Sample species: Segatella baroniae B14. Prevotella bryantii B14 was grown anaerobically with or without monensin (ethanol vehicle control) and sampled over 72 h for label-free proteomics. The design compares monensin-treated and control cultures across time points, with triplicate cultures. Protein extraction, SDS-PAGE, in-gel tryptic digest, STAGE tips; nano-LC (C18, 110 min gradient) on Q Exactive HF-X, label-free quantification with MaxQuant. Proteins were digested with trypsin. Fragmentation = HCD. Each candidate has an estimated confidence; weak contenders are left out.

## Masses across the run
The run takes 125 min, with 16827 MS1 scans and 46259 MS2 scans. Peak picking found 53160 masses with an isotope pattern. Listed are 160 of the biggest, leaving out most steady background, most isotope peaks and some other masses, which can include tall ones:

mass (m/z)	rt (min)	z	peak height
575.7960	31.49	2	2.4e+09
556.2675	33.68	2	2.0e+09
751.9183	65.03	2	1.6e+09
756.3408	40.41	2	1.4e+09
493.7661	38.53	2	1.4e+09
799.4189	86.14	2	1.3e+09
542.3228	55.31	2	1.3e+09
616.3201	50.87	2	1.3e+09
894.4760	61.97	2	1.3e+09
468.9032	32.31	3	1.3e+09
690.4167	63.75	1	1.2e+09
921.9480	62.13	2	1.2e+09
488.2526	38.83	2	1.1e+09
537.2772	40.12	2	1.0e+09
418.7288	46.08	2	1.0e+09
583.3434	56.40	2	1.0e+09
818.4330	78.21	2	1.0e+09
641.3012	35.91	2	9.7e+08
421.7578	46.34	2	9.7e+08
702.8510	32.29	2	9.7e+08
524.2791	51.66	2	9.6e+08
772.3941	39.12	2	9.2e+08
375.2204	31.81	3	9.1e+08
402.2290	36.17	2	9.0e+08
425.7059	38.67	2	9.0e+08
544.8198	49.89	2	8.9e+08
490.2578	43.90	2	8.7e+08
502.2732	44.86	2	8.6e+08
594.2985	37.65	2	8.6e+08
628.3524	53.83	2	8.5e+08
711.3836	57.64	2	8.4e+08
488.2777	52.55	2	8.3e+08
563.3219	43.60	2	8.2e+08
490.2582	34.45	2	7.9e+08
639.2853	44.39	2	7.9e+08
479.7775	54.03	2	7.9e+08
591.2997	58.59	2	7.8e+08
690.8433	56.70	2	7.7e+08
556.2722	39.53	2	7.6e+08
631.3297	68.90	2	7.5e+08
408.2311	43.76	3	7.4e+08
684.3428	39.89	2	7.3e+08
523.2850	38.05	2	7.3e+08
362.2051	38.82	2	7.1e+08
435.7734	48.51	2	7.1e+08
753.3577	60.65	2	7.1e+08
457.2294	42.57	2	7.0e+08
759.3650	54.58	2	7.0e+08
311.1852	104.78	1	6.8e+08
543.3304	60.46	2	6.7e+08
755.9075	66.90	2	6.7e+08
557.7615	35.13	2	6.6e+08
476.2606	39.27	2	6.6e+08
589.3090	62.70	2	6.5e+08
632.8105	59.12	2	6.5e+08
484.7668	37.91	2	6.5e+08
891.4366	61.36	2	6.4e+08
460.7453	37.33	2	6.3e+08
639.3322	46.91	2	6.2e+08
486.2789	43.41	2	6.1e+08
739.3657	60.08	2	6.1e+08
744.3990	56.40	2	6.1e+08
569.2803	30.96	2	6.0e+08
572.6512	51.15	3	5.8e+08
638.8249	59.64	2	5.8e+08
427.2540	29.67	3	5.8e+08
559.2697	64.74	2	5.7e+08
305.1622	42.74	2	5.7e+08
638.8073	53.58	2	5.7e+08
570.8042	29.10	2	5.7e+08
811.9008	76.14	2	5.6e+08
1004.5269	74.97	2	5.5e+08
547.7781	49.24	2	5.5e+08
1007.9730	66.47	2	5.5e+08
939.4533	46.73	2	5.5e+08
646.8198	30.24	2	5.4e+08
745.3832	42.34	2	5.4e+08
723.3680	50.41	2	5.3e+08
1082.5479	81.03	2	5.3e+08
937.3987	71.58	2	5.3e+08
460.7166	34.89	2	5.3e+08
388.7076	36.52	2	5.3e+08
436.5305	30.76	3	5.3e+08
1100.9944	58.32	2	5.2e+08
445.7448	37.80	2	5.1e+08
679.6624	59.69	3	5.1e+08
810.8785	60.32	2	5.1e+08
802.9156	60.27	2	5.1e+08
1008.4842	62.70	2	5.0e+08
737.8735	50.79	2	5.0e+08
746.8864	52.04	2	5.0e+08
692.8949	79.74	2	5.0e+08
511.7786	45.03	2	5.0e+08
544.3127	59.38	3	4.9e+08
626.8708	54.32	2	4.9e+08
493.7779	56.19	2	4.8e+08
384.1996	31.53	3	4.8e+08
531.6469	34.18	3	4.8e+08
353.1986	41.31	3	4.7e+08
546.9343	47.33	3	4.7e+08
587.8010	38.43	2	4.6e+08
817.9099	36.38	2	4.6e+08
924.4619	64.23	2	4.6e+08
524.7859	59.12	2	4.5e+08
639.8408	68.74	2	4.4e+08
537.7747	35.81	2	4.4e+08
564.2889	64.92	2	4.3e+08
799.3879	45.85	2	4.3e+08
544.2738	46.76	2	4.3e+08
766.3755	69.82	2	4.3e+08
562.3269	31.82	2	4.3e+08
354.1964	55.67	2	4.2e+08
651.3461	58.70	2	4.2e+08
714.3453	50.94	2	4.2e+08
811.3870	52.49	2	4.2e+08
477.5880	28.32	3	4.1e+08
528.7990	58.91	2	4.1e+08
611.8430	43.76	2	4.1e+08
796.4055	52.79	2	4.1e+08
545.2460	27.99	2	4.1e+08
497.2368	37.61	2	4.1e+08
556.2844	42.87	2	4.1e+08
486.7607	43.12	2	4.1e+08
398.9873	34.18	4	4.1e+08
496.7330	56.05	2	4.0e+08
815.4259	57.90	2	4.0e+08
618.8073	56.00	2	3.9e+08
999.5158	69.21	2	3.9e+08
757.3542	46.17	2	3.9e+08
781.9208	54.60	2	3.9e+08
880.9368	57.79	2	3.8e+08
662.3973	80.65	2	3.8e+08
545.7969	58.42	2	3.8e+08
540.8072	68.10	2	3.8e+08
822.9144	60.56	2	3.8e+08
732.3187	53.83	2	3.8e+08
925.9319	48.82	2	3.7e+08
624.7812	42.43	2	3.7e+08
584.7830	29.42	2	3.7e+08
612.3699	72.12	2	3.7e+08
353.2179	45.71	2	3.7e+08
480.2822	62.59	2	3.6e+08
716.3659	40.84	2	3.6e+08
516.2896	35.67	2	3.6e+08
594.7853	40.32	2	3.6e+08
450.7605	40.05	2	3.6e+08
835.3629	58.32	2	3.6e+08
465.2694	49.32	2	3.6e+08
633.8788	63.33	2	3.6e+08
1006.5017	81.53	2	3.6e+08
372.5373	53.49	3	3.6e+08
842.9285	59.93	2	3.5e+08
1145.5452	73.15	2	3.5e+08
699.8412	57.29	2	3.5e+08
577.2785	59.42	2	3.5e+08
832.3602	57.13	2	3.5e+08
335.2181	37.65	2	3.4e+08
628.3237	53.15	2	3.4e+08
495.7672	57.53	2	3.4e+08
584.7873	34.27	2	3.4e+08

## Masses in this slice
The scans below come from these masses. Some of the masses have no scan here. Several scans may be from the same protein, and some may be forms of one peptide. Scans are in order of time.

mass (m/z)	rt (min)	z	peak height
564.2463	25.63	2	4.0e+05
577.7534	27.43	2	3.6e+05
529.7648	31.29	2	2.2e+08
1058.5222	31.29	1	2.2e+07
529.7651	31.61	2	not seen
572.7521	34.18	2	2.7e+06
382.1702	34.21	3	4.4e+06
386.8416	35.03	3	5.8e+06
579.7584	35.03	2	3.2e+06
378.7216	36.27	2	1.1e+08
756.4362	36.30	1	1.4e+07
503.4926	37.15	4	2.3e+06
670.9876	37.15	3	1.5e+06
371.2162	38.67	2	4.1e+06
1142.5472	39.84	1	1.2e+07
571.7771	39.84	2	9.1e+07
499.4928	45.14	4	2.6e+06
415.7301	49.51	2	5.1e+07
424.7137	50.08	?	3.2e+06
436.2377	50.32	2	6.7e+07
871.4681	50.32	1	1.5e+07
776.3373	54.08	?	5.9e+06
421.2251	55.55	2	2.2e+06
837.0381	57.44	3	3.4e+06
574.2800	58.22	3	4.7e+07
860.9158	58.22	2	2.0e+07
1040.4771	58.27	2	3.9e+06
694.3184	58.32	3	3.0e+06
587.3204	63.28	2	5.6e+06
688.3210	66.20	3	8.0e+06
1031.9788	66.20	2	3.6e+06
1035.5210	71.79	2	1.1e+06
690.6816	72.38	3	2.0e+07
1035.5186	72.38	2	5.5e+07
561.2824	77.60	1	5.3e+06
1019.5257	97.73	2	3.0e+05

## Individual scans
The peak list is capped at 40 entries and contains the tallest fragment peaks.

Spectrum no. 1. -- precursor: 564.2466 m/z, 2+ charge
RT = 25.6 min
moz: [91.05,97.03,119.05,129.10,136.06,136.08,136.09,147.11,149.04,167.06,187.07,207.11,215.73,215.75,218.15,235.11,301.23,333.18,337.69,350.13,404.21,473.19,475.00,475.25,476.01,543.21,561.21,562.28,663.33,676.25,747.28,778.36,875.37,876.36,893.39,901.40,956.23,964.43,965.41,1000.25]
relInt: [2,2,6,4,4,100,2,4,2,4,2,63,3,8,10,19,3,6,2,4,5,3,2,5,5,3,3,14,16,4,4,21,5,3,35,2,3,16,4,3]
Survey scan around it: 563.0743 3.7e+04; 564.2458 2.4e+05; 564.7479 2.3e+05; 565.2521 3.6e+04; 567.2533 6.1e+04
Proposed sequence: YADN[Deamidated]TSAADAK
P(correct): 0.99
Protein: Thiol oxidoreductase (PBR_0669, D8DZR2, Segatella baroniae)
Identified fragments:
- imm(Y), 136.08
- a2, 207.11
- y9, 893.39
- y8, 778.36
- b2, 235.11
- y7, 663.33
- y10, 964.43
- y6, 562.28
- y2, 218.15
- y3, 333.18
- y4, 404.21
- y5, 475.25
- y9-H2O, 875.37
- y1-H2O, 129.10
- y1, 147.11
- b3, 350.13
- y9-NH3, 876.36
- AD internal, 187.07

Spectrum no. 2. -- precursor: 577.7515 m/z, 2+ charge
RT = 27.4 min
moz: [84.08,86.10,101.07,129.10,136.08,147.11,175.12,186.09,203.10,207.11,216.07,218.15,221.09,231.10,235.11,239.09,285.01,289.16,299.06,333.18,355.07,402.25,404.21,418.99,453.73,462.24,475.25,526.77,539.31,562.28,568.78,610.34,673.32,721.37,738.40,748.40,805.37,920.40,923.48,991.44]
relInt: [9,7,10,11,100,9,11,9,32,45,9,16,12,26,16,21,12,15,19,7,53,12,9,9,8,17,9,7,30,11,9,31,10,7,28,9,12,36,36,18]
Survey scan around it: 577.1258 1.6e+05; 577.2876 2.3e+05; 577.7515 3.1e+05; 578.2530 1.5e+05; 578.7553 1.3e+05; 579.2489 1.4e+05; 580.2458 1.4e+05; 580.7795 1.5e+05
Relative to scan 1, the neutral mass is about 27.01 Da heavier. Recurring here: that scan's b2, y1, y2, y3, y4, y5 and y6. Moved by the same mass: scan 1's y8 to 805.37, y9 to 920.40, y10 to 991.44.
Proposed sequence: YADNT[Formyl]SAADAK
P(correct): 0.80
Not ruled out: YADNTS[Formyl]AADAK - 0.05
Localization is not certain.
Protein: Thiol oxidoreductase (PBR_0669, D8DZR2, Segatella baroniae)
Identified fragments (first sequence):
- imm(Y), 136.08
- a2, 207.11
- y9, 920.40
- y10, 991.44
- y2, 218.15
- b2, 235.11
- y8, 805.37
- y1-H2O, 129.10
- y6, 562.28
- y7-H2O, 673.32
- imm(K-NH3), 84.08
- y4, 404.21
- y1, 147.11
- y5, 475.25
- y3, 333.18

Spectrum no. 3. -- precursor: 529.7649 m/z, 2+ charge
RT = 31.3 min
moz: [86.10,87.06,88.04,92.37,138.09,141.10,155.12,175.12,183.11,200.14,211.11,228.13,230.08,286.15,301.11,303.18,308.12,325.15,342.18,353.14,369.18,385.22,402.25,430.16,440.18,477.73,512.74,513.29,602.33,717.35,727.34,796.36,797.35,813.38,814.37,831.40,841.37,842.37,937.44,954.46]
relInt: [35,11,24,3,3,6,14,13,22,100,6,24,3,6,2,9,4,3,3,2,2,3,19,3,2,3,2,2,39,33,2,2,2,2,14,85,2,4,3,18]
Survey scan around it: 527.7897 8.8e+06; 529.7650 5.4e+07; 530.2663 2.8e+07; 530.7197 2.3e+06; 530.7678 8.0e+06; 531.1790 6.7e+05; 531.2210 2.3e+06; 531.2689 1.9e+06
Proposed sequence: NLNDAEVQR
P(correct): 0.99
Protein: Thiol oxidoreductase (PBR_0669, D8DZR2, Segatella baroniae)
Identified fragments:
- a2, 200.14
- y7, 831.40
- y5, 602.33
- imm(L/I), 86.10
- y6, 717.35
- b2, 228.13
- imm(D), 88.04
- y3, 402.25
- y7-NH3, 814.37
- y1, 175.12
- a1, 87.06
- y2, 303.18
- b2-NH3, 211.11
- y2-NH3, 286.15
- b3-NH3, 325.15
- b3, 342.18
- ND internal, 230.08
- NDAE internal, 430.16
- y3-NH3, 385.22
- NDA internal, 301.11
- y7-H2O, 813.38
- b4-NH3, 440.18

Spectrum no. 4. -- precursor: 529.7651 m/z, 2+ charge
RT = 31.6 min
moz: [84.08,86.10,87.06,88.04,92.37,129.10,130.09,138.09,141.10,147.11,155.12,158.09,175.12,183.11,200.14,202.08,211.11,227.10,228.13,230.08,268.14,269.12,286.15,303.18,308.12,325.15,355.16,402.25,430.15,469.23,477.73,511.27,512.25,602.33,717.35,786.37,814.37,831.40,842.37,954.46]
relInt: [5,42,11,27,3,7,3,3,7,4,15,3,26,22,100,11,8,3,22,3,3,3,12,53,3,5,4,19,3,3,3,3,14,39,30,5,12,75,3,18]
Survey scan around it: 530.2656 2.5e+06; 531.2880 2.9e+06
The same precursor as scan 3 and at about the same time. Recurring here: that scan's b2, y1, y2, y3, y5, y6 and y7.
Proposed sequence: NLNDAEVQR
P(correct): 0.99
Protein: Thiol oxidoreductase (PBR_0669, D8DZR2, Segatella baroniae)
Identified fragments:
- a2, 200.14
- y7, 831.40
- y2, 303.18
- imm(L/I), 86.10
- y5, 602.33
- y6, 717.35
- imm(D), 88.04
- y1, 175.12
- b2, 228.13
- y3, 402.25
- y2-NH3, 286.15
- y7-NH3, 814.37
- a1, 87.06
- ND-CO internal, 202.08
- b2-NH3, 211.11
- b3-NH3, 325.15
- NDAE internal, 430.15
- y1-NH3, 158.09
- ND internal, 230.08

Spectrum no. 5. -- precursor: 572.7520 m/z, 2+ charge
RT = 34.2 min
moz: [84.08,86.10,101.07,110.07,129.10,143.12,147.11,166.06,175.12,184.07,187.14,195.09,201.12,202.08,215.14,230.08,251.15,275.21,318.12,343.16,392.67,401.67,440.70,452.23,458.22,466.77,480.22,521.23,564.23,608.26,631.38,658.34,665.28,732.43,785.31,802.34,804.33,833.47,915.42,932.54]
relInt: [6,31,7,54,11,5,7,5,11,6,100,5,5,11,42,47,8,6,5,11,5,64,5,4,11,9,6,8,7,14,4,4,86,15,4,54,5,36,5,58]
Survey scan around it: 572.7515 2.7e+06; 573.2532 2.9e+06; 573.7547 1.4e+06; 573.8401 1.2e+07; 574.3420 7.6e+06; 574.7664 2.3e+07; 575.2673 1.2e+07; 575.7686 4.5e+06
Proposed sequence: NDIHGSWC[Carbamidomethyl]R
P(correct): 0.99
Protein: Thiol oxidoreductase (PBR_0669, D8DZR2, Segatella baroniae)
Identified fragments:
- y5, 665.28
- y6(2+), 401.67
- imm(H), 110.07
- y6, 802.34
- b2, 230.08
- imm(L/I), 86.10
- y4, 608.26
- a2, 202.08
- y1, 175.12
- y7(2+), 458.22
- b3, 343.16
- y3, 521.23
- IH internal, 251.15
- precursor-NH3(2+), 564.23
- b4, 480.22
- HG internal, 195.09
- y7, 915.42
- y2-NH3, 318.12
- y6-H2O(2+), 392.67
- a4, 452.23
- y6-NH3, 785.31

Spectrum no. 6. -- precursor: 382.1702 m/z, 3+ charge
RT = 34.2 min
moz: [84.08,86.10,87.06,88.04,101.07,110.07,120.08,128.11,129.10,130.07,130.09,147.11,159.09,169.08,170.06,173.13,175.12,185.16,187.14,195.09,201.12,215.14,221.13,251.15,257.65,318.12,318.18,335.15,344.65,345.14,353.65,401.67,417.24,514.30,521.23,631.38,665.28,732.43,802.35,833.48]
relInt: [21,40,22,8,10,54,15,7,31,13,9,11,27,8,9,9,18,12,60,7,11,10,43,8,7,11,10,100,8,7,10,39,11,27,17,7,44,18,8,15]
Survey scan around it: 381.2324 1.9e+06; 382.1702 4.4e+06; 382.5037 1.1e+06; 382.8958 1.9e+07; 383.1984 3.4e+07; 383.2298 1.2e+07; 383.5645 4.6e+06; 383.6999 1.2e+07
Same neutral mass as scan 5, in a different charge state and at about the same time. Shared peaks include scan 5's y1, y3, y5, y6 and y6(2+).
Proposed sequence: NDIHGSWC[Carbamidomethyl]R
P(correct): 0.99
Protein: Thiol oxidoreductase (PBR_0669, D8DZR2, Segatella baroniae)
Identified fragments:
- y2, 335.15
- imm(H), 110.07
- y5, 665.28
- imm(L/I), 86.10
- y6(2+), 401.67
- imm(W), 159.09
- a1, 87.06
- y1, 175.12
- y3, 521.23
- y2-NH3, 318.12
- IH internal, 251.15
- y6, 802.35
- imm(D), 88.04
- HG internal, 195.09

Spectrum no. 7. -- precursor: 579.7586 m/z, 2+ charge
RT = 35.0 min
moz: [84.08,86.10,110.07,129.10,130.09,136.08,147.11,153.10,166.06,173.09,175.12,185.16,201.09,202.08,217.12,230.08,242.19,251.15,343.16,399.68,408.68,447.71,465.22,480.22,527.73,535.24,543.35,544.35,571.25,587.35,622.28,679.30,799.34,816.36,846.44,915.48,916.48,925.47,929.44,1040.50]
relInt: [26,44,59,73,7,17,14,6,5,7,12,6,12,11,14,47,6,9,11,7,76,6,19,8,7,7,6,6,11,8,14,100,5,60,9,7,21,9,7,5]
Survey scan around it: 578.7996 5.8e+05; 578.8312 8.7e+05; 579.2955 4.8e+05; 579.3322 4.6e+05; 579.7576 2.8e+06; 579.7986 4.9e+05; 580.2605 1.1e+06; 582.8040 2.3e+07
Against scan 5, this peptide measures about 14.01 Da heavier. Recurring here: that scan's b2, b3, b4 and y1. Moved by the same mass, divided by the ion's charge: scan 5's y3 to 535.24, y4 to 622.28, y5 to 679.30, y6 to 816.36, y6(2+) to 408.68.
Proposed sequence: NDIHGSWC[Propionamide]R
P(correct): 0.75
Protein: Thiol oxidoreductase (PBR_0669, D8DZR2, Segatella baroniae), if the peptide is right
Identified fragments:
- y5, 679.30
- y6(2+), 408.68
- y6, 816.36
- imm(H), 110.07
- b2, 230.08
- imm(L/I), 86.10
- y7(2+), 465.22
- y4, 622.28
- y1, 175.12
- precursor-NH3(2+), 571.25
- b3, 343.16
- a2, 202.08
- IH internal, 251.15
- b4, 480.22
- y6-H2O(2+), 399.68
- y3, 535.24
- y7, 929.44

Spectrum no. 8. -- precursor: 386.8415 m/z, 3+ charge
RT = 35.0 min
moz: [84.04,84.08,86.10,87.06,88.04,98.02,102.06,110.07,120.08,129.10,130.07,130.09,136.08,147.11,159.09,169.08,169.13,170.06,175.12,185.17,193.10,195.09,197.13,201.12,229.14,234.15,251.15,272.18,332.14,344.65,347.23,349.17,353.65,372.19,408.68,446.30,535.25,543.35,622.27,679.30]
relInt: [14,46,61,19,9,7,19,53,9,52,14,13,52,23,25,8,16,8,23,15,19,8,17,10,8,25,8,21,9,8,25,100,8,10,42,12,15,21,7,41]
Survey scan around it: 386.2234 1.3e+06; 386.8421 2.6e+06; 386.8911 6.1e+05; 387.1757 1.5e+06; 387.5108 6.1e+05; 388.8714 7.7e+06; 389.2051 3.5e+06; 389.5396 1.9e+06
Compared with scan 5, the neutral mass is about 14.01 Da heavier. Recurring here: scan 5's y1. Shifted by that mass, divided by the ion's charge: scan 5's y3 to 535.25, y4 to 622.27, y5 to 679.30, y6(2+) to 408.68.
Proposed sequence: NDIHGSWC[Propionamide]R
P(correct): 0.90
Protein: Thiol oxidoreductase (PBR_0669, D8DZR2, Segatella baroniae)
Identified fragments:
- y2, 349.17
- imm(L/I), 86.10
- imm(H), 110.07
- y6(2+), 408.68
- y5, 679.30
- imm(W), 159.09
- y1, 175.12
- a1, 87.06
- y3, 535.25
- imm(D), 88.04
- y2-NH3, 332.14
- IH internal, 251.15
- HG internal, 195.09
- y4, 622.27

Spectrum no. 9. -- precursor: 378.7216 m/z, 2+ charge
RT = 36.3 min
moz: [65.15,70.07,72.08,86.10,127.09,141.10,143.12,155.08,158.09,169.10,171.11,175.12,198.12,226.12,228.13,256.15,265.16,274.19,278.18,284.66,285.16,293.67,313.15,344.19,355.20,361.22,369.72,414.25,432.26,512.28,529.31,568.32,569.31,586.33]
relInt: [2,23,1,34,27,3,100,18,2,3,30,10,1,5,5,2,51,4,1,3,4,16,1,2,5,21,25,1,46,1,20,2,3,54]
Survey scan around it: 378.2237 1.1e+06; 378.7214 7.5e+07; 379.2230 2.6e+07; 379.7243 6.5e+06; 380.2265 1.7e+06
Proposed sequence: GLGPASVR
P(correct): 0.99
Protein: Thiol oxidoreductase (PBR_0669, D8DZR2, Segatella baroniae)
Identified fragments:
- a2, 143.12
- y6, 586.33
- y5(2+), 265.16
- y4, 432.26
- imm(L/I), 86.10
- b2, 171.11
- GP-CO internal, 127.09
- precursor-H2O(2+), 369.72
- imm(P), 70.07
- y3, 361.22
- y5, 529.31
- GP internal, 155.08
- y6(2+), 293.67
- y1, 175.12
- b3, 228.13
- GPA internal, 226.12
- y6-NH3(2+), 285.16
- y2, 274.19
- y6-NH3, 569.31
- PA-CO internal, 141.10
- PA internal, 169.10
- y6-H2O(2+), 284.66
- y6-H2O, 568.32
- y3-NH3, 344.19
- y1-NH3, 158.09
- y5-H2O(2+), 256.15
- GPAS internal, 313.15
- imm(V), 72.08
- y4-H2O, 414.25
- y5-NH3, 512.28

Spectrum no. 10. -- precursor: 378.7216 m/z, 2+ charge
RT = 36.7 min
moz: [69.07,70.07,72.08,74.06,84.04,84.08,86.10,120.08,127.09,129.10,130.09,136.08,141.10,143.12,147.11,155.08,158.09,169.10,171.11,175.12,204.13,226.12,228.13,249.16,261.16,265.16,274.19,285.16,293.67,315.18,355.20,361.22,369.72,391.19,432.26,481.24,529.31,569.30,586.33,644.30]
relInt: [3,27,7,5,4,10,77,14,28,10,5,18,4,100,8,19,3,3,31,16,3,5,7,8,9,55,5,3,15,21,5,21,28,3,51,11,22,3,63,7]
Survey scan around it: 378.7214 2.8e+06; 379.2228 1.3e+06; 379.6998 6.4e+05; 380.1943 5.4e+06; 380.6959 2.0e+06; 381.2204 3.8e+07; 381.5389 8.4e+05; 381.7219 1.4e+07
Same precursor as scan 9 and at about the same time. The peaks in common include that scan's y1, y2, y3, y4, y5, y5(2+), y6 and y6(2+).
Proposed sequence: GLGPASVR
P(correct): 0.99
Protein: Thiol oxidoreductase (PBR_0669, D8DZR2, Segatella baroniae)
Identified fragments:
- a2, 143.12
- imm(L/I), 86.10
- y6, 586.33
- y5(2+), 265.16
- y4, 432.26
- b2, 171.11
- precursor-H2O(2+), 369.72
- GP-CO internal, 127.09
- imm(P), 70.07
- y5, 529.31
- y3, 361.22
- GP internal, 155.08
- y1, 175.12
- y6(2+), 293.67
- imm(V), 72.08
- b3, 228.13
- GPA internal, 226.12
- y2, 274.19
- PA-CO internal, 141.10
- y6-NH3(2+), 285.16
- PA internal, 169.10
- y6-NH3, 569.30
- y1-NH3, 158.09

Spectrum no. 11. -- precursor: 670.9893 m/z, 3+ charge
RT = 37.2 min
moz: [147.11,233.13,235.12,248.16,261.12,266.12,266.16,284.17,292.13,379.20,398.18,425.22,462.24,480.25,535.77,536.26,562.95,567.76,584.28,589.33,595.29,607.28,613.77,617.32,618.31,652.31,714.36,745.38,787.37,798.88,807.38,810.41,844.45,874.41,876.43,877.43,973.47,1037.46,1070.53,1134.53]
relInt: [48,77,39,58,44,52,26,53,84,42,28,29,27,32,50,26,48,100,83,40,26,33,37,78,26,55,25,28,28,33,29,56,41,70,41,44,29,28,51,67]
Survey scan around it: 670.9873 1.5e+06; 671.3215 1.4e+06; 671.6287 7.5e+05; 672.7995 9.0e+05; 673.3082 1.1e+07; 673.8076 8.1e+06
Proposed sequence: YPHQTIHPYSDM[Oxidation]IQHK
P(correct): 0.99
Protein: Thiol oxidoreductase (PBR_0669, D8DZR2, Segatella baroniae)
Identified fragments:
- y9(2+), 567.76
- y14(3+), 584.28
- a2, 233.13
- y7, 874.41
- y9, 1134.53
- y7-CH4SO, 810.41
- y2, 284.17
- y9-CH4SO, 1070.53
- y9-CH4SO(2+), 535.77
- y1, 147.11
- b7, 877.43
- b2, 261.12
- y13-NH3(2+), 798.88
- HQTI internal, 480.25
- y13(2+), 807.38
- y8-CH4SO, 973.47
- y6, 787.37
- b3, 398.18
- y8, 1037.46
- y2-H2O, 266.16
- PHQTIH internal, 714.36

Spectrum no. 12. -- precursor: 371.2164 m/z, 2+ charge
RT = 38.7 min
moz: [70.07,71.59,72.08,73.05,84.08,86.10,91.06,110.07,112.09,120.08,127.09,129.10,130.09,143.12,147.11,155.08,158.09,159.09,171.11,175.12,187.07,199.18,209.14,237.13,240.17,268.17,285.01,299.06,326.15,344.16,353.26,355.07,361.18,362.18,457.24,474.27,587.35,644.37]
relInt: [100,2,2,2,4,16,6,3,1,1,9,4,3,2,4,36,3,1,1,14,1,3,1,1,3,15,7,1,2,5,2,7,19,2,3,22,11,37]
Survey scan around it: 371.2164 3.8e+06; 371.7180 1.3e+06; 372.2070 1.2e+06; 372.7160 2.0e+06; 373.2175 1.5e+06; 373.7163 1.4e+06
Proposed sequence: PGLIGER
P(correct): 0.99
Protein: Thiol oxidoreductase (PBR_0669, D8DZR2, Segatella baroniae)
Identified fragments:
- imm(P), 70.07
- y6, 644.37
- b2, 155.08
- y4, 474.27
- y3, 361.18
- imm(L/I), 86.10
- b3, 268.17
- y1, 175.12
- y5, 587.35
- a2, 127.09
- y3-NH3, 344.16
- y1-NH3, 158.09
- a3, 240.17
- y4-NH3, 457.24
- GL-CO internal, 143.12
- GE internal, 187.07
- imm(R-NH3), 112.09
- GL internal, 171.11

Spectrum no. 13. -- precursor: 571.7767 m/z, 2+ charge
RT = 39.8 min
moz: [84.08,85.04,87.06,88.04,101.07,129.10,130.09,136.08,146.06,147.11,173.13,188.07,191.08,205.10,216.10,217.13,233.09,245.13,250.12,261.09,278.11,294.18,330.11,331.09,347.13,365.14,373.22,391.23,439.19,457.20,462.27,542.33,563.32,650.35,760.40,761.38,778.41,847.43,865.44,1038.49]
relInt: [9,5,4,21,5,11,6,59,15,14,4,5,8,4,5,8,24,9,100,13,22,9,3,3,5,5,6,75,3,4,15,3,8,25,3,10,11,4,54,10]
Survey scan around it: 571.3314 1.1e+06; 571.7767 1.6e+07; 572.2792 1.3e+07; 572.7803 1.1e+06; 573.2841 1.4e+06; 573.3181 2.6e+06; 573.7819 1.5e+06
Proposed sequence: NYSQSTAPFK
P(correct): 0.99
Protein: Thiol oxidoreductase (PBR_0669, D8DZR2, Segatella baroniae)
Identified fragments:
- a2, 250.12
- y3, 391.23
- imm(Y), 136.08
- y8, 865.44
- y6, 650.35
- b2, 278.11
- y4, 462.27
- y1, 147.11
- b2-NH3, 261.09
- y1-H2O, 129.10
- y7, 778.41
- y7-NH3, 761.38
- PF internal, 245.13
- imm(K-NH3), 84.08
- y2, 294.18
- PF-CO internal, 217.13
- y5, 563.32
- y1-NH3, 130.09
- y3-H2O, 373.22
- b3-H2O, 347.13
- SQ internal, 216.10
- b3, 365.14
- imm(Q), 101.07
- a1, 87.06
- y8-H2O, 847.43
- y7-H2O, 760.40

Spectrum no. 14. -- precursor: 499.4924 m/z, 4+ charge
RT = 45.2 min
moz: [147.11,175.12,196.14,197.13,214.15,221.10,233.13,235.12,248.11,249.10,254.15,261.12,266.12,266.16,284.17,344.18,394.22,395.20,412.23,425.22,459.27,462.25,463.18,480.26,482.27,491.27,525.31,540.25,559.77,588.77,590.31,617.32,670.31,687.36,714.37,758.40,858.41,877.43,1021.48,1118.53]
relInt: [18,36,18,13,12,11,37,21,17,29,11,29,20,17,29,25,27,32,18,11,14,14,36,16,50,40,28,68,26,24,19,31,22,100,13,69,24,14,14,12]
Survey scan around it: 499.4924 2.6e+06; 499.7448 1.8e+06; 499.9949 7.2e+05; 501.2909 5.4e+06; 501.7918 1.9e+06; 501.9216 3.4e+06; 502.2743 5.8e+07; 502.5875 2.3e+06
Compared with scan 11, this peptide measures about 16.01 Da lighter. Shared peaks include that scan's b2, b7, y1 and y2. Shifted by that mass, divided by the ion's charge: scan 11's y7 to 858.41, y8 to 1021.48, y9 to 1118.53, y9(2+) to 559.77.
Proposed sequence: YPHQTIHPYSDMIQHK
P(correct): 0.99
Protein: Thiol oxidoreductase (PBR_0669, D8DZR2, Segatella baroniae)
Identified fragments:
- a2, 233.13
- PYSD internal, 463.18
- y3-NH3, 395.20
- b2, 261.12
- y2, 284.17
- y4, 525.31
- y3-H2O, 394.22
- y9(2+), 559.77
- y7, 858.41
- b11(2+), 670.31
- y1, 147.11
- y3, 412.23
- y2-H2O, 266.16
- HQTI internal, 480.26
- y8, 1021.48
- b7, 877.43
- PHQTIH internal, 714.37
- y9, 1118.53

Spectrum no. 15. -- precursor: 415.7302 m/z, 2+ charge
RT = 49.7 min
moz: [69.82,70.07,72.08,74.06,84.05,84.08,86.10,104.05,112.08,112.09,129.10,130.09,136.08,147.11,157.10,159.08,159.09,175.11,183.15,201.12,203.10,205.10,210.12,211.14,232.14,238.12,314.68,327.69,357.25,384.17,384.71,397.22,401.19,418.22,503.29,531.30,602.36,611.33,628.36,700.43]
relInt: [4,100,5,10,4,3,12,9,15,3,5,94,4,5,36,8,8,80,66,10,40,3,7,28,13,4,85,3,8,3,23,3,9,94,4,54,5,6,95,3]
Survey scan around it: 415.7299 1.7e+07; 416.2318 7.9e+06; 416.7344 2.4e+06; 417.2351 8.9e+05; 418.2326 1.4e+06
Proposed sequence: TTPLWGR
P(correct): 0.75
Protein: Thiol oxidoreductase (PBR_0669, D8DZR2, Segatella baroniae), if the peptide is right
Identified fragments:
- imm(P), 70.07
- y5, 628.36
- y3, 418.22
- y5(2+), 314.68
- a2, 175.11
- PL-CO internal, 183.15
- y4, 531.30
- b2, 203.10
- PL internal, 211.14
- y2, 232.14
- imm(L/I), 86.10
- a1, 74.06
- y3-NH3, 401.19
- imm(W), 159.09
- y5-NH3, 611.33
- PLW internal, 397.22
- imm(R-NH3), 112.09

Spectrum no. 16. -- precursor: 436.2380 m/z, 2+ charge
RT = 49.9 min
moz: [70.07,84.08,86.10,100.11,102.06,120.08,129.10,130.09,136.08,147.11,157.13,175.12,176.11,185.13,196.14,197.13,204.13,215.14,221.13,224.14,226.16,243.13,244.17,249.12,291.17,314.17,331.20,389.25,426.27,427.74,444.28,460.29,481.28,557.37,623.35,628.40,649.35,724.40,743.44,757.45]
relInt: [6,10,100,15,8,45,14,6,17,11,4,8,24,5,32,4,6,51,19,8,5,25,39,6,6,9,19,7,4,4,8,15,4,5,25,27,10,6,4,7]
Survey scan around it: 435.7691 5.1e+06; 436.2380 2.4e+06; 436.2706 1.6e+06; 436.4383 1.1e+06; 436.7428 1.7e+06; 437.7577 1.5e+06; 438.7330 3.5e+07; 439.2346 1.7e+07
Proposed sequence: FTYALTR
P(correct): 0.99
Protein: Thiol oxidoreductase (PBR_0669, D8DZR2, Segatella baroniae)
Identified fragments:
- imm(L/I), 86.10
- imm(F), 120.08
- y5, 623.35
- a2, 221.13
- imm(Y), 136.08
- y4, 460.29
- y1, 175.12
- y3, 389.25
- y6, 724.40
- b2, 249.12

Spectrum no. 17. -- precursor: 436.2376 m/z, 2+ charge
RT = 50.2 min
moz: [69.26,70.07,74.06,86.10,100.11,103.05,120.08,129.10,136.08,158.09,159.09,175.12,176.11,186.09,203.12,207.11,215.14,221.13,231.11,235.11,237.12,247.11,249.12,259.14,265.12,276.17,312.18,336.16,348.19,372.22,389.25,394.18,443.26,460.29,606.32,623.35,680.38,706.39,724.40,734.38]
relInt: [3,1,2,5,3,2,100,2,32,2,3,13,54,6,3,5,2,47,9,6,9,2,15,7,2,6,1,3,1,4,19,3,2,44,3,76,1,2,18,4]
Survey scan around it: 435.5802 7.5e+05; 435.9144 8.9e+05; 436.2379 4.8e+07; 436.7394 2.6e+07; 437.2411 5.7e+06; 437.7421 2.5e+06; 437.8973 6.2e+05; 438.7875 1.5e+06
The same precursor as scan 16 and at about the same time. Recurring here: scan 16's b2, y1, y3, y4, y5 and y6.
Proposed sequence: FTYALTR
P(correct): 0.99
Protein: Thiol oxidoreductase (PBR_0669, D8DZR2, Segatella baroniae)
Identified fragments:
- imm(F), 120.08
- y5, 623.35
- a2, 221.13
- y4, 460.29
- imm(Y), 136.08
- y3, 389.25
- y6, 724.40
- b2, 249.12
- y1, 175.12
- TY-CO internal, 237.12
- b2-H2O, 231.11
- y2-NH3, 259.14
- y2, 276.17
- YA internal, 235.11
- YA-CO internal, 207.11
- imm(L/I), 86.10
- y3-NH3, 372.22
- b3-H2O, 394.18
- TYA internal, 336.16
- y5-NH3, 606.32
- TY internal, 265.12
- imm(T), 74.06
- TY-H2O internal, 247.11
- y1-NH3, 158.09
- y6-H2O, 706.39
- y4-NH3, 443.26
- LT internal, 215.14
- y5(2+), 312.18
- YAL internal, 348.19

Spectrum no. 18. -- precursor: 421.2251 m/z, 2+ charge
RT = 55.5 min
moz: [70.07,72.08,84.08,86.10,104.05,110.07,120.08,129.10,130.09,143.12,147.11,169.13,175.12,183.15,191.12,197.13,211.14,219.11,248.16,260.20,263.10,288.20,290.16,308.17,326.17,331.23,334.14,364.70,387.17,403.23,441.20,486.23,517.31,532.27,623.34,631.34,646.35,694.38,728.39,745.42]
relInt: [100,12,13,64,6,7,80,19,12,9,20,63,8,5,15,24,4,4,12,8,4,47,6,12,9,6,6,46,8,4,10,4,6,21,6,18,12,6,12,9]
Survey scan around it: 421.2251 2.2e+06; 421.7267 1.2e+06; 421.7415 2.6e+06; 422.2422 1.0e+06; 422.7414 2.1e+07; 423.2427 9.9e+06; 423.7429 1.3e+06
Proposed sequence: FADFITK
P(correct): 0.99
Protein: Spermatogenesis-associated protein 20-like TRX domain-containing protein (PBR_1250, D8DTJ9, Segatella baroniae)
Identified fragments:
- imm(F), 120.08
- imm(L/I), 86.10
- y1, 147.11
- y1-H2O, 129.10
- a2, 191.12
- imm(K-NH3), 84.08
- y1-NH3, 130.09
- y2, 248.16
- b3, 334.14
- y5, 623.34
- y6, 694.38
- b2, 219.11

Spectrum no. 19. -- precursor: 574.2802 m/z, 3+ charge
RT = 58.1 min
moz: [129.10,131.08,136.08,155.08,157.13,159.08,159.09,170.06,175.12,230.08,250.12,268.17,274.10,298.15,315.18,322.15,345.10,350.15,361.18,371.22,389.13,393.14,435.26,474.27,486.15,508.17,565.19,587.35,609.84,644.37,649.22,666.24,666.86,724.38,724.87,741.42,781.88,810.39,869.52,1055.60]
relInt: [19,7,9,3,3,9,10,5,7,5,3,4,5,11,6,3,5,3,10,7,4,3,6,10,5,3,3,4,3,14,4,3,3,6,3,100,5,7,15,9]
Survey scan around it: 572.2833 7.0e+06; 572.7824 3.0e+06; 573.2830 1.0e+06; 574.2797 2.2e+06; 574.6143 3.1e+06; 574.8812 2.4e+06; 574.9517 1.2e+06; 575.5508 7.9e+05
Against scan 12, the neutral mass is about 979.40 Da heavier. Shared peaks include scan 12's y1, y3, y4, y5 and y6.
Proposed sequence: TGDDNYWKPGLIGER
P(correct): 0.99
Protein: Thiol oxidoreductase (PBR_0669, D8DZR2, Segatella baroniae)
Identified fragments:
- y7, 741.42
- y8, 869.52
- y6, 644.37
- y3, 361.18
- imm(W), 159.09
- y4, 474.27
- imm(Y), 136.08
- y9, 1055.60
- b2, 159.08
- y7(2+), 371.22
- y14(2+), 810.39
- y1, 175.12
- a2, 131.08
- y8(2+), 435.26
- WK internal, 315.18
- DN internal, 230.08
- DDN internal, 345.10
- y13(2+), 781.88
- b3, 274.10
- b5-NH3, 486.15
- y5, 587.35
- b4, 389.13
- PGL internal, 268.17
- b6-NH3, 649.22
- PG internal, 155.08
- DNY internal, 393.14
- y11(2+), 666.86
- DDNY internal, 508.17
- YW internal, 350.15
- YW-CO internal, 322.15
- b6, 666.24
- y10(2+), 609.84

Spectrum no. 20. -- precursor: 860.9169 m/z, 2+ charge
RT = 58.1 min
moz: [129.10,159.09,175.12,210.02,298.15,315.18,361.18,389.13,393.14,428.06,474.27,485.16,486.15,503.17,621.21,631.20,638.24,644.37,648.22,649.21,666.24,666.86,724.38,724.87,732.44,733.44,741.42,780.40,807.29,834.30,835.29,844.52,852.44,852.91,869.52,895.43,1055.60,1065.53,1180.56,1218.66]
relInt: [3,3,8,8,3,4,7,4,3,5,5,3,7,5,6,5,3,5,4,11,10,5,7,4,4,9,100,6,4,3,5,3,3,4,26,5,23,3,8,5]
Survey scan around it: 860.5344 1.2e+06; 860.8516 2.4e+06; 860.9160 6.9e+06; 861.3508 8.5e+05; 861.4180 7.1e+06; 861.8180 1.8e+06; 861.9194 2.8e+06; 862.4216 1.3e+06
Same neutral mass as scan 19, in a different charge state and at about the same time. Recurring here: that scan's y1, y3, y4, y6, y7, y8, y9 and y11(2+).
Proposed sequence: TGDDNYWKPGLIGER
P(correct): 0.99
Protein: Thiol oxidoreductase (PBR_0669, D8DZR2, Segatella baroniae)
Identified fragments:
- y7, 741.42
- y8, 869.52
- y9, 1055.60
- b6-NH3, 649.21
- b6, 666.24
- y1, 175.12
- y3, 361.18
- b5-NH3, 486.15
- y10, 1218.66
- y11(2+), 666.86
- y6, 644.37
- b5, 503.17
- b7-NH3, 835.29
- y4, 474.27
- b4, 389.13
- b6-H2O, 648.22
- WK internal, 315.18
- a6, 638.24
- imm(W), 159.09
- b5-H2O, 485.16
- b7-H2O, 834.30
- DNY internal, 393.14

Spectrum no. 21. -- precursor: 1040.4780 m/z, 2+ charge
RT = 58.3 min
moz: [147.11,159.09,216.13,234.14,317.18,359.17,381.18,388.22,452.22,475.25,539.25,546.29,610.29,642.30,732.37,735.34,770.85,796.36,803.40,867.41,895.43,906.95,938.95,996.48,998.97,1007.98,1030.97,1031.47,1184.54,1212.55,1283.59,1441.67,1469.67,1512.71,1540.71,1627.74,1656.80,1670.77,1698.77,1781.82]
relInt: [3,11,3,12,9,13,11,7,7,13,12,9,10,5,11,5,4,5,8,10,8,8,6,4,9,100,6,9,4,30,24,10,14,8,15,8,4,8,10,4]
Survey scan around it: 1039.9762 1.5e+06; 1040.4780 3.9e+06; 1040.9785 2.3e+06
Proposed sequence: SDRPYLYTTDAWASAM[Oxidation]SK selected as M+1
P(correct): 0.99
Protein: Thiol oxidoreductase (PBR_0669, D8DZR2, Segatella baroniae)
Identified fragments:
- precursor-CH4SO(2+), 1007.98
- b10, 1212.55
- b11, 1283.59
- b13, 1540.71
- b12, 1469.67
- y5-CH4SO, 475.25
- b3, 359.17
- y2, 234.14
- y5, 539.25
- y3, 381.18
- b6, 732.37
- imm(W), 159.09
- y8, 867.41
- b15, 1698.77
- a12, 1441.67
- y6, 610.29
- precursor-NH3(2+), 1031.47
- y3-CH4SO, 317.18
- y6-CH4SO, 546.29
- a13, 1512.71
- b7, 895.43
- b14, 1627.74
- y8-CH4SO, 803.40
- a15, 1670.77
- y16-CH4SO(2+), 906.95
- y4-CH4SO, 388.22
- y4, 452.22
- precursor-H2O(2+), 1030.97
- y16(2+), 938.95
- b12(2+), 735.34
- b11(2+), 642.30
- y7, 796.36
- b8, 996.48
- b13(2+), 770.85
- y2-H2O, 216.13
- y1, 147.11

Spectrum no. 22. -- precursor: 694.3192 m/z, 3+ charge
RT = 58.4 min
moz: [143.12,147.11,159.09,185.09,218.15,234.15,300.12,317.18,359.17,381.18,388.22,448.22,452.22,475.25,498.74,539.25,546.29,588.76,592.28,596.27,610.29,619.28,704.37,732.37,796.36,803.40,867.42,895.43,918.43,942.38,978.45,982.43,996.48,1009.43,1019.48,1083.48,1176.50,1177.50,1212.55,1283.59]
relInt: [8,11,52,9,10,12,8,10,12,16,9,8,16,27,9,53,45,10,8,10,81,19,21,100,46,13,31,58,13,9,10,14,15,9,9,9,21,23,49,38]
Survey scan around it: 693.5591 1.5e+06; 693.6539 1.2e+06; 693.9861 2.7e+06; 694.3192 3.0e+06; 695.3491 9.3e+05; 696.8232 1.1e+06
Proposed sequence: SDRPYLYTTDAWASAM[Oxidation]SK selected as M+2
P(correct): 0.99
Protein: Thiol oxidoreductase (PBR_0669, D8DZR2, Segatella baroniae)
Identified fragments:
- b6, 732.37
- y6, 610.29
- b7, 895.43
- y5, 539.25
- imm(W), 159.09
- b10, 1212.55
- y7, 796.36
- y6-CH4SO, 546.29
- b11, 1283.59
- y5-CH4SO, 475.25
- a6, 704.37
- b5, 619.28
- y4, 452.22
- y3, 381.18
- b8, 996.48
- y9, 982.43
- y9-CH4SO, 918.43
- y8-CH4SO, 803.40
- y2, 234.15
- b3, 359.17
- y1, 147.11
- y3-CH4SO, 317.18
- b8(2+), 498.74
- y10-CH4SO, 1019.48
- y10, 1083.48
- y4-CH4SO, 388.22
- y6-H2O, 592.28
- b7(2+), 448.22

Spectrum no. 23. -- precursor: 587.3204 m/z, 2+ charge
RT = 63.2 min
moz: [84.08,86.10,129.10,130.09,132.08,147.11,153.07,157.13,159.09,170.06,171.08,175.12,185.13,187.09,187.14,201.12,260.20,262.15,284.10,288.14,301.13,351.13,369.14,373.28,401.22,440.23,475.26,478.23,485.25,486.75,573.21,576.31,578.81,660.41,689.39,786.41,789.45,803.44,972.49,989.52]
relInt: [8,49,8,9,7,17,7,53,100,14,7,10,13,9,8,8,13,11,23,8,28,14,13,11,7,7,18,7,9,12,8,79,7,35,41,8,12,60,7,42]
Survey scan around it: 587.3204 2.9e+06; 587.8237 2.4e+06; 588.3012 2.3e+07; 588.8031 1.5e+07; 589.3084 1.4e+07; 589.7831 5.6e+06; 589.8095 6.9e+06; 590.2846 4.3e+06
Proposed sequence: AIWNITNVSR
P(correct): 0.99
Protein: Thiol oxidoreductase (PBR_0669, D8DZR2, Segatella baroniae)
Identified fragments:
- imm(W), 159.09
- y5, 576.31
- y7, 803.44
- a2, 157.13
- imm(L/I), 86.10
- y8, 989.52
- y6, 689.39
- WN internal, 301.13
- y4, 475.26
- b2, 185.13
- y8-NH3(2+), 486.75
- y2, 262.15
- y1, 175.12
- b4, 485.25
- y7-NH3, 786.41
- precursor-NH3(2+), 578.81
- y8-NH3, 972.49

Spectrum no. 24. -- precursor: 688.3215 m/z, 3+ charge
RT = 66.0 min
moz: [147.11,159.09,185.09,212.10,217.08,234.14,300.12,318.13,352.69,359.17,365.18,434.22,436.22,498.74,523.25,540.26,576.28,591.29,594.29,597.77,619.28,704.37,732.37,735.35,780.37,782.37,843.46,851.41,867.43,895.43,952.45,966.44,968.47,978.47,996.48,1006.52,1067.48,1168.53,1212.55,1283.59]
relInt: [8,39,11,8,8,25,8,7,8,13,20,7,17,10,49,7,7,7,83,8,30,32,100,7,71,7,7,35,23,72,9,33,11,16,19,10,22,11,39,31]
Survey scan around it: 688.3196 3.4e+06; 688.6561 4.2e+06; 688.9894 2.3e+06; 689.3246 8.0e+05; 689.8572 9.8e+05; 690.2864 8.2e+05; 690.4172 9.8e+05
Proposed sequence: SDRPYLYTTDAWASAMSK
P(correct): 0.99
Protein: Thiol oxidoreductase (PBR_0669, D8DZR2, Segatella baroniae)
Identified fragments:
- b6, 732.37
- y6, 594.29
- b7, 895.43
- y7, 780.37
- y5, 523.25
- imm(W), 159.09
- b10, 1212.55
- y8, 851.41
- y9, 966.44
- a6, 704.37
- b11, 1283.59
- b5, 619.28
- y2, 234.14
- a7, 867.43
- y10, 1067.48
- y3, 365.18
- b8, 996.48
- y4, 436.22
- b8-H2O, 978.47
- b3, 359.17
- y11, 1168.53
- b8(2+), 498.74
- y1, 147.11
- TD internal, 217.08
- b10-H2O(2+), 597.77
- TTD-H2O internal, 300.12
- a5, 591.29
- y6-H2O, 576.28
- TTD internal, 318.13
- b9-H2O(2+), 540.26

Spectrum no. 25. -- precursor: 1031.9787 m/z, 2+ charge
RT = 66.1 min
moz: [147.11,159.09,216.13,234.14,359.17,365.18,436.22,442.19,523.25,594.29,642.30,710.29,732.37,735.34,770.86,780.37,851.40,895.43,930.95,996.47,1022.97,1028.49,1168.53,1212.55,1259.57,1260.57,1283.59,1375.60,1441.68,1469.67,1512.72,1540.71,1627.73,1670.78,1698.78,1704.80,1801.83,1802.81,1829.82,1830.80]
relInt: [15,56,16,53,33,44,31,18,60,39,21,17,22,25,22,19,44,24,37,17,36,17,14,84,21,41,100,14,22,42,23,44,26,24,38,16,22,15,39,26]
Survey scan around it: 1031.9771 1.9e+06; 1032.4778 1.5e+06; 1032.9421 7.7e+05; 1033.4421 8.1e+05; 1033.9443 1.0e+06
Same neutral mass as scan 24, in a different charge state and at about the same time. Shared peaks include that scan's y2, y3, y4, y5, y6, y7, y8 and y11.
Proposed sequence: SDRPYLYTTDAWASAMSK
P(correct): 0.99
Protein: Thiol oxidoreductase (PBR_0669, D8DZR2, Segatella baroniae)
Identified fragments:
- b11, 1283.59
- b10, 1212.55
- y5, 523.25
- imm(W), 159.09
- y2, 234.14
- y8, 851.40
- b13, 1540.71
- y3, 365.18
- b12, 1469.67
- y6, 594.29
- b16, 1829.82
- b15, 1698.78
- y16(2+), 930.95
- precursor-H2O(2+), 1022.97
- b3, 359.17
- y4, 436.22
- b14, 1627.73
- b12(2+), 735.34
- b7, 895.43
- a15, 1670.78
- a13, 1512.72
- b13(2+), 770.86
- b6, 732.37
- a12, 1441.68
- a16, 1801.83
- b11(2+), 642.30
- y7, 780.37
- b8, 996.47
- y2-H2O, 216.13
- y15, 1704.80
- y1, 147.11
- y11, 1168.53

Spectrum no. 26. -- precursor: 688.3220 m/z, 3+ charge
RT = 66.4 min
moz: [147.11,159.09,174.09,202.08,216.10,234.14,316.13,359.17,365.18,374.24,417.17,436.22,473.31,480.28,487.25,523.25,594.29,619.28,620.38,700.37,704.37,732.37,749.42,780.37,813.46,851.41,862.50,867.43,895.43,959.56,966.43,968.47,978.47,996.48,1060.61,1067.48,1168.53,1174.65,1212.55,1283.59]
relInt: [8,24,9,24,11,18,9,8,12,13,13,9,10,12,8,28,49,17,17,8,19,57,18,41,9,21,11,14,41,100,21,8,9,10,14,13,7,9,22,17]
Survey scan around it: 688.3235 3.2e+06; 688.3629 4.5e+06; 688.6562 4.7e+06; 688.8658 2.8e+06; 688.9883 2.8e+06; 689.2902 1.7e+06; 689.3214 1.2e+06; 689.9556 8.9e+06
The same neutral mass as scan 25, at another charge and at about the same time. Recurring here: that scan's y2, y3, y4, y5, y6, y7, y8 and y11.
Proposed sequence: SDRPYLYTTDAWASAMSK
P(correct): 0.99
Protein: Thiol oxidoreductase (PBR_0669, D8DZR2, Segatella baroniae)
Identified fragments:
- b6, 732.37
- y6, 594.29
- b7, 895.43
- y7, 780.37
- y5, 523.25
- imm(W), 159.09
- b10, 1212.55
- y9, 966.43
- y8, 851.41
- a6, 704.37
- y2, 234.14
- b5, 619.28
- b11, 1283.59
- a7, 867.43
- y10, 1067.48
- y3, 365.18
- b8, 996.48
- b8-H2O, 978.47
- y4, 436.22
- y1, 147.11
- b3, 359.17
- y11, 1168.53
Probably mixed in: NSNTPLEFVNIK/2 at m/z 688.36, with b2 202.08, b3 316.13, y3 374.24, b4 417.17, y4 473.31, y5 620.38, y6 749.42, y7 862.50, y8 959.56, y9 1060.61, y10 1174.65

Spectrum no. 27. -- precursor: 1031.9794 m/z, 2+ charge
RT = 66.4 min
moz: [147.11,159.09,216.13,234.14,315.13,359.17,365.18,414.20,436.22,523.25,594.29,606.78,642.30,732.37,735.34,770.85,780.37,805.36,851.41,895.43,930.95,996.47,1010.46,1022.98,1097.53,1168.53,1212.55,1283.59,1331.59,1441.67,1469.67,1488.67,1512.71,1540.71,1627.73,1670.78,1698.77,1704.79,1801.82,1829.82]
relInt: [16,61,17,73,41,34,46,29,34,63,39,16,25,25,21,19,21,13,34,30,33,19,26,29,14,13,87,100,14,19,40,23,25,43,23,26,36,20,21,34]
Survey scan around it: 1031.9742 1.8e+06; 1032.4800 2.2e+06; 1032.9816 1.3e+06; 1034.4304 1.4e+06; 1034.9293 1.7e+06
The same neutral mass as scan 26, in a different charge state and at about the same time. Recurring here: scan 26's y2, y3, y4, y5, y6, y7, y8 and y11.
Proposed sequence: SDRPYLYTTDAWASAMSK
P(correct): 0.99
Protein: Thiol oxidoreductase (PBR_0669, D8DZR2, Segatella baroniae)
Identified fragments:
- b11, 1283.59
- b10, 1212.55
- y2, 234.14
- y5, 523.25
- imm(W), 159.09
- y3, 365.18
- b13, 1540.71
- b12, 1469.67
- y6, 594.29
- b15, 1698.77
- y4, 436.22
- b16, 1829.82
- y8, 851.41
- b3, 359.17
- y16(2+), 930.95
- b7, 895.43
- precursor-H2O(2+), 1022.98
- a15, 1670.78
- a13, 1512.71
- b6, 732.37
- b11(2+), 642.30
- b14, 1627.73
- a16, 1801.82
- b12(2+), 735.34
- y7, 780.37
- y15, 1704.79
- b8, 996.47
- b13(2+), 770.85
- a12, 1441.67
- y2-H2O, 216.13
- y1, 147.11
- b10(2+), 606.78
- y12, 1331.59
- b9, 1097.53
- y11, 1168.53
- b14-H2O(2+), 805.36

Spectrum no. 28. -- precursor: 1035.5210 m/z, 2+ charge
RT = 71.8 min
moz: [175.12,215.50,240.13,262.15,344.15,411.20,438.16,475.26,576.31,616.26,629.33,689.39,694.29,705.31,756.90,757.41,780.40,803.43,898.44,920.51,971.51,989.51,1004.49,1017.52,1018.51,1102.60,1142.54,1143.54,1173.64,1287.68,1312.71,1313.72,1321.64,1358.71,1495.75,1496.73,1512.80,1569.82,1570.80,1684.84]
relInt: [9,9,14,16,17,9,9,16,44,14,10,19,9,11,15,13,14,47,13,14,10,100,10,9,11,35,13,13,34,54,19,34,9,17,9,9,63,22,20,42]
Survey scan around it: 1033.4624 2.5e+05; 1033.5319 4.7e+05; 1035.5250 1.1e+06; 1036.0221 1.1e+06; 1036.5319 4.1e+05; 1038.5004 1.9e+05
Compared with scan 23, this peptide measures about 896.40 Da heavier. Recurring here: that scan's y1, y2, y4, y5, y6, y7 and y8.
Proposed sequence: GSLQDGPGANAIWNITNVSR
P(correct): 0.99
Protein: Thiol oxidoreductase (PBR_0669, D8DZR2, Segatella baroniae)
Identified fragments:
- y8, 989.51
- y14, 1512.80
- y11, 1287.68
- y7, 803.43
- y5, 576.31
- y16, 1684.84
- y9, 1102.60
- y10, 1173.64
- y15, 1569.82
- y6, 689.39
- y12, 1358.71
- y4, 475.26
- y2, 262.15
- y14(2+), 756.90
- b3-H2O, 240.13
- y17-NH3(2+), 898.44
- y8-H2O, 971.51
- y1, 175.12
- y14-NH3, 1495.75

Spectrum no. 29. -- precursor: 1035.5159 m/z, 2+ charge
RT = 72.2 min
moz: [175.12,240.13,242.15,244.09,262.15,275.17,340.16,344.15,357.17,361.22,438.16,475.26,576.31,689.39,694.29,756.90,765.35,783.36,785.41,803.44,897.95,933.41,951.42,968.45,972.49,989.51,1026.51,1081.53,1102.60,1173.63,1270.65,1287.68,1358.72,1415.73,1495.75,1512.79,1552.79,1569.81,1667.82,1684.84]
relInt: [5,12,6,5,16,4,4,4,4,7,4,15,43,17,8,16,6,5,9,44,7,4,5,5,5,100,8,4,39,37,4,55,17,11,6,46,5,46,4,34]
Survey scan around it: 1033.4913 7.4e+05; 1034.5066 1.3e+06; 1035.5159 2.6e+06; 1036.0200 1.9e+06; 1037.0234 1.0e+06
The same precursor as scan 28 and at about the same time. Recurring here: that scan's y9, y10, y11, y12, y14, y14(2+), y15 and y16.
Proposed sequence: GSLQDGPGANAIWNITNVSR
P(correct): 0.99
Protein: Thiol oxidoreductase (PBR_0669, D8DZR2, Segatella baroniae)
Identified fragments:
- y8, 989.51
- y11, 1287.68
- y14, 1512.79
- y15, 1569.81
- y7, 803.44
- y5, 576.31
- y9, 1102.60
- y10, 1173.63
- y16, 1684.84
- y12, 1358.72
- y6, 689.39
- y14(2+), 756.90
- y2, 262.15
- y4, 475.26
- b3-H2O, 240.13
- y13, 1415.73
- y15(2+), 785.41
- precursor-H2O(2+), 1026.51
- y3, 361.22
- y17-H2O(2+), 897.95
- LQ internal, 242.15
- b9-H2O, 765.35
- y14-NH3, 1495.75
- y1, 175.12
- y8-NH3, 972.49
- b11, 968.45
- b9, 783.36
- QD internal, 244.09
- b11-NH3, 951.42
- y15-NH3, 1552.79
- b12, 1081.53
- y16-NH3, 1667.82
- y11-NH3, 1270.65
- LQD internal, 357.17

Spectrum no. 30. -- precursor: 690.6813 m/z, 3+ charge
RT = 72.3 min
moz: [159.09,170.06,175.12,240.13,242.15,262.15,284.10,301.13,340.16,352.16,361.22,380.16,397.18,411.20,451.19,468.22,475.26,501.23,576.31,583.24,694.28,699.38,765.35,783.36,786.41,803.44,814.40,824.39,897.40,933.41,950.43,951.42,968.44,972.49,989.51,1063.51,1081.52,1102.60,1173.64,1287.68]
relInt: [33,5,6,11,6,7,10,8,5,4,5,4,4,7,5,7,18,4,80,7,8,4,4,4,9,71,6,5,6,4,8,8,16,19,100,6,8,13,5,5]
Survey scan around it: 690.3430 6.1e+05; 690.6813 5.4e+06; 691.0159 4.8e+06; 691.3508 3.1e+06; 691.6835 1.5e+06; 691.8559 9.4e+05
The same neutral mass as scan 29, in a different charge state and at about the same time. The peaks in common include that scan's y3, y4, y5, y7, y8, y9, y10 and y11.
Proposed sequence: GSLQDGPGANAIWNITNVSR
P(correct): 0.99
Protein: Thiol oxidoreductase (PBR_0669, D8DZR2, Segatella baroniae)
Identified fragments:
- y8, 989.51
- y5, 576.31
- y7, 803.44
- imm(W), 159.09
- y8-NH3, 972.49
- y4, 475.26
- b11, 968.44
- y9, 1102.60
- b3-H2O, 240.13
- y7-NH3, 786.41
- WN internal, 301.13
- b12, 1081.52
- b11-NH3, 951.42
- b11-H2O, 950.43
- y2, 262.15
- PGANA internal, 411.20
- y1, 175.12
- LQ internal, 242.15
- b12-H2O, 1063.51
- b10, 897.40
- y10, 1173.64
- y3, 361.22
- PGAN internal, 340.16
- y11, 1287.68
- b9, 783.36
- b9-H2O, 765.35
- b5, 501.23

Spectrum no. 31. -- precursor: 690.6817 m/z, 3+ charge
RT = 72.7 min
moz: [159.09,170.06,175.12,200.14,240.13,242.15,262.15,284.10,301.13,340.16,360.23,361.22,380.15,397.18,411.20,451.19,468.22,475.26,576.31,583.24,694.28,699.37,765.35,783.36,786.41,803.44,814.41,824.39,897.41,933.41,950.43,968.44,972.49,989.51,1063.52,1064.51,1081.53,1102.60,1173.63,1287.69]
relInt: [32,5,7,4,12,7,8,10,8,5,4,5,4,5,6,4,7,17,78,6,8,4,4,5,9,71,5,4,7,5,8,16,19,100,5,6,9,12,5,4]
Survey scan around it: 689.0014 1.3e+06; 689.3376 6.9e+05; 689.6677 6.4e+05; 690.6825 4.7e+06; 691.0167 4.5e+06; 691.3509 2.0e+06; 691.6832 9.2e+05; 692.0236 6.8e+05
The same precursor as scan 30 and at about the same time. Shared peaks include scan 30's y3, y4, y5, y7, y8, y9, y10 and y11.
Proposed sequence: GSLQDGPGANAIWNITNVSR
P(correct): 0.99
Protein: Thiol oxidoreductase (PBR_0669, D8DZR2, Segatella baroniae)
Identified fragments:
- y8, 989.51
- y5, 576.31
- y7, 803.44
- imm(W), 159.09
- y8-NH3, 972.49
- y4, 475.26
- b11, 968.44
- y9, 1102.60
- b3-H2O, 240.13
- y7-NH3, 786.41
- b12, 1081.53
- WN internal, 301.13
- b11-H2O, 950.43
- y2, 262.15
- LQ internal, 242.15
- b10, 897.41
- y1, 175.12
- PGANA internal, 411.20
- b12-H2O, 1063.52
- y10, 1173.63
- b9, 783.36
- PGAN internal, 340.16
- y3, 361.22
- y11, 1287.69
- b9-H2O, 765.35

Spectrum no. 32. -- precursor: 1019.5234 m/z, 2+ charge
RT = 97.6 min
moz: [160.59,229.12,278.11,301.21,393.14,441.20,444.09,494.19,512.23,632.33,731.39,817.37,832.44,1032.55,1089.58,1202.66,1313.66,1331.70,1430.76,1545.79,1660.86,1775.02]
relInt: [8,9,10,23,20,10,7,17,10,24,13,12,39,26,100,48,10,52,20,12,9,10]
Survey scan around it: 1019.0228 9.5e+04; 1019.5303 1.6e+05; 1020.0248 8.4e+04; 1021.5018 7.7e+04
Proposed sequence: no confident match
Seems to contain ions of: LTYNDVEIGSITVNEELK/2 at m/z 1019.02, with y5 632.33, y6 731.39, y7 832.44, y9 1032.55, y10 1089.58, y11 1202.66, y12 1331.70, y14 1545.79

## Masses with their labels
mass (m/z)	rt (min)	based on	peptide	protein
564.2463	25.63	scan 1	YADN[Deamidated]TSAADAK	Thiol oxidoreductase (D8DZR2)
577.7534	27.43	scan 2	YADNT[Formyl]SAADAK (site uncertain)	Thiol oxidoreductase (D8DZR2)
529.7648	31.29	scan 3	NLNDAEVQR	Thiol oxidoreductase (D8DZR2)
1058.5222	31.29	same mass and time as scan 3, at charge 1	NLNDAEVQR	Thiol oxidoreductase (D8DZR2)
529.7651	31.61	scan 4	NLNDAEVQR	Thiol oxidoreductase (D8DZR2)
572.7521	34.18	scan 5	NDIHGSWC[Carbamidomethyl]R	Thiol oxidoreductase (D8DZR2)
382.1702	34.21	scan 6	NDIHGSWC[Carbamidomethyl]R	Thiol oxidoreductase (D8DZR2)
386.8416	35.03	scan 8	NDIHGSWC[Propionamide]R	Thiol oxidoreductase (D8DZR2)
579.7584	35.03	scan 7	NDIHGSWC[Propionamide]R (uncertain)	Thiol oxidoreductase (D8DZR2), if the peptide is right
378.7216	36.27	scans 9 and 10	GLGPASVR	Thiol oxidoreductase (D8DZR2)
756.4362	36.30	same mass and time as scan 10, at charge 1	GLGPASVR	Thiol oxidoreductase (D8DZR2)
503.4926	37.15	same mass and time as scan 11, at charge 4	YPHQTIHPYSDM[Oxidation]IQHK	Thiol oxidoreductase (D8DZR2)
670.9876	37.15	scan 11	YPHQTIHPYSDM[Oxidation]IQHK	Thiol oxidoreductase (D8DZR2)
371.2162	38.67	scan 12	PGLIGER	Thiol oxidoreductase (D8DZR2)
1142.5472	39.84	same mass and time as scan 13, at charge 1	NYSQSTAPFK	Thiol oxidoreductase (D8DZR2)
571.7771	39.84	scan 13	NYSQSTAPFK	Thiol oxidoreductase (D8DZR2)
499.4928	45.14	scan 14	YPHQTIHPYSDMIQHK	Thiol oxidoreductase (D8DZR2)
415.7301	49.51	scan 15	TTPLWGR (uncertain)	Thiol oxidoreductase (D8DZR2), if the peptide is right
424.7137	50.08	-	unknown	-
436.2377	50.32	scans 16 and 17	FTYALTR	Thiol oxidoreductase (D8DZR2)
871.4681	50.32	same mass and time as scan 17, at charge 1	FTYALTR	Thiol oxidoreductase (D8DZR2)
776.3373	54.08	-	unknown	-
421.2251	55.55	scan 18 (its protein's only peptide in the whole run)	FADFITK	Spermatogenesis-associated protein 20-like TRX domain-containing protein (D8DTJ9) (rests on one peptide)
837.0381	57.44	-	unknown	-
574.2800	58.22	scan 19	TGDDNYWKPGLIGER	Thiol oxidoreductase (D8DZR2)
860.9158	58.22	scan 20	TGDDNYWKPGLIGER	Thiol oxidoreductase (D8DZR2)
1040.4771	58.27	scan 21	SDRPYLYTTDAWASAM[Oxidation]SK selected as M+1	Thiol oxidoreductase (D8DZR2)
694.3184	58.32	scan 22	SDRPYLYTTDAWASAM[Oxidation]SK selected as M+2	Thiol oxidoreductase (D8DZR2)
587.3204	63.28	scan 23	AIWNITNVSR	Thiol oxidoreductase (D8DZR2)
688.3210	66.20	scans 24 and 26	SDRPYLYTTDAWASAMSK	Thiol oxidoreductase (D8DZR2)
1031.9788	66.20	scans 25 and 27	SDRPYLYTTDAWASAMSK	Thiol oxidoreductase (D8DZR2)
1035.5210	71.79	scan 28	GSLQDGPGANAIWNITNVSR	Thiol oxidoreductase (D8DZR2)
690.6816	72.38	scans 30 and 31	GSLQDGPGANAIWNITNVSR	Thiol oxidoreductase (D8DZR2)
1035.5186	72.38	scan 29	GSLQDGPGANAIWNITNVSR	Thiol oxidoreductase (D8DZR2)
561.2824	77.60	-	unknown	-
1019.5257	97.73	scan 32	unknown	-

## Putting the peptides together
- Scans 1, 2, 3, 4, 5, 6, 8, 9, 10, 11, 12, 13, 14, 16, 17, 19, 20, 21, 22, 23, 24, 25, 26, 27, 28, 29, 30 and 31: 12 peptides of Thiol oxidoreductase (PBR_0669, D8DZR2, Segatella baroniae). These scans cover residues 96-113, 308-318, 323-367, 440-448, 468-482, 487-502 and 507-515 of its 583 residues. Scans 7 and 15 may belong here too.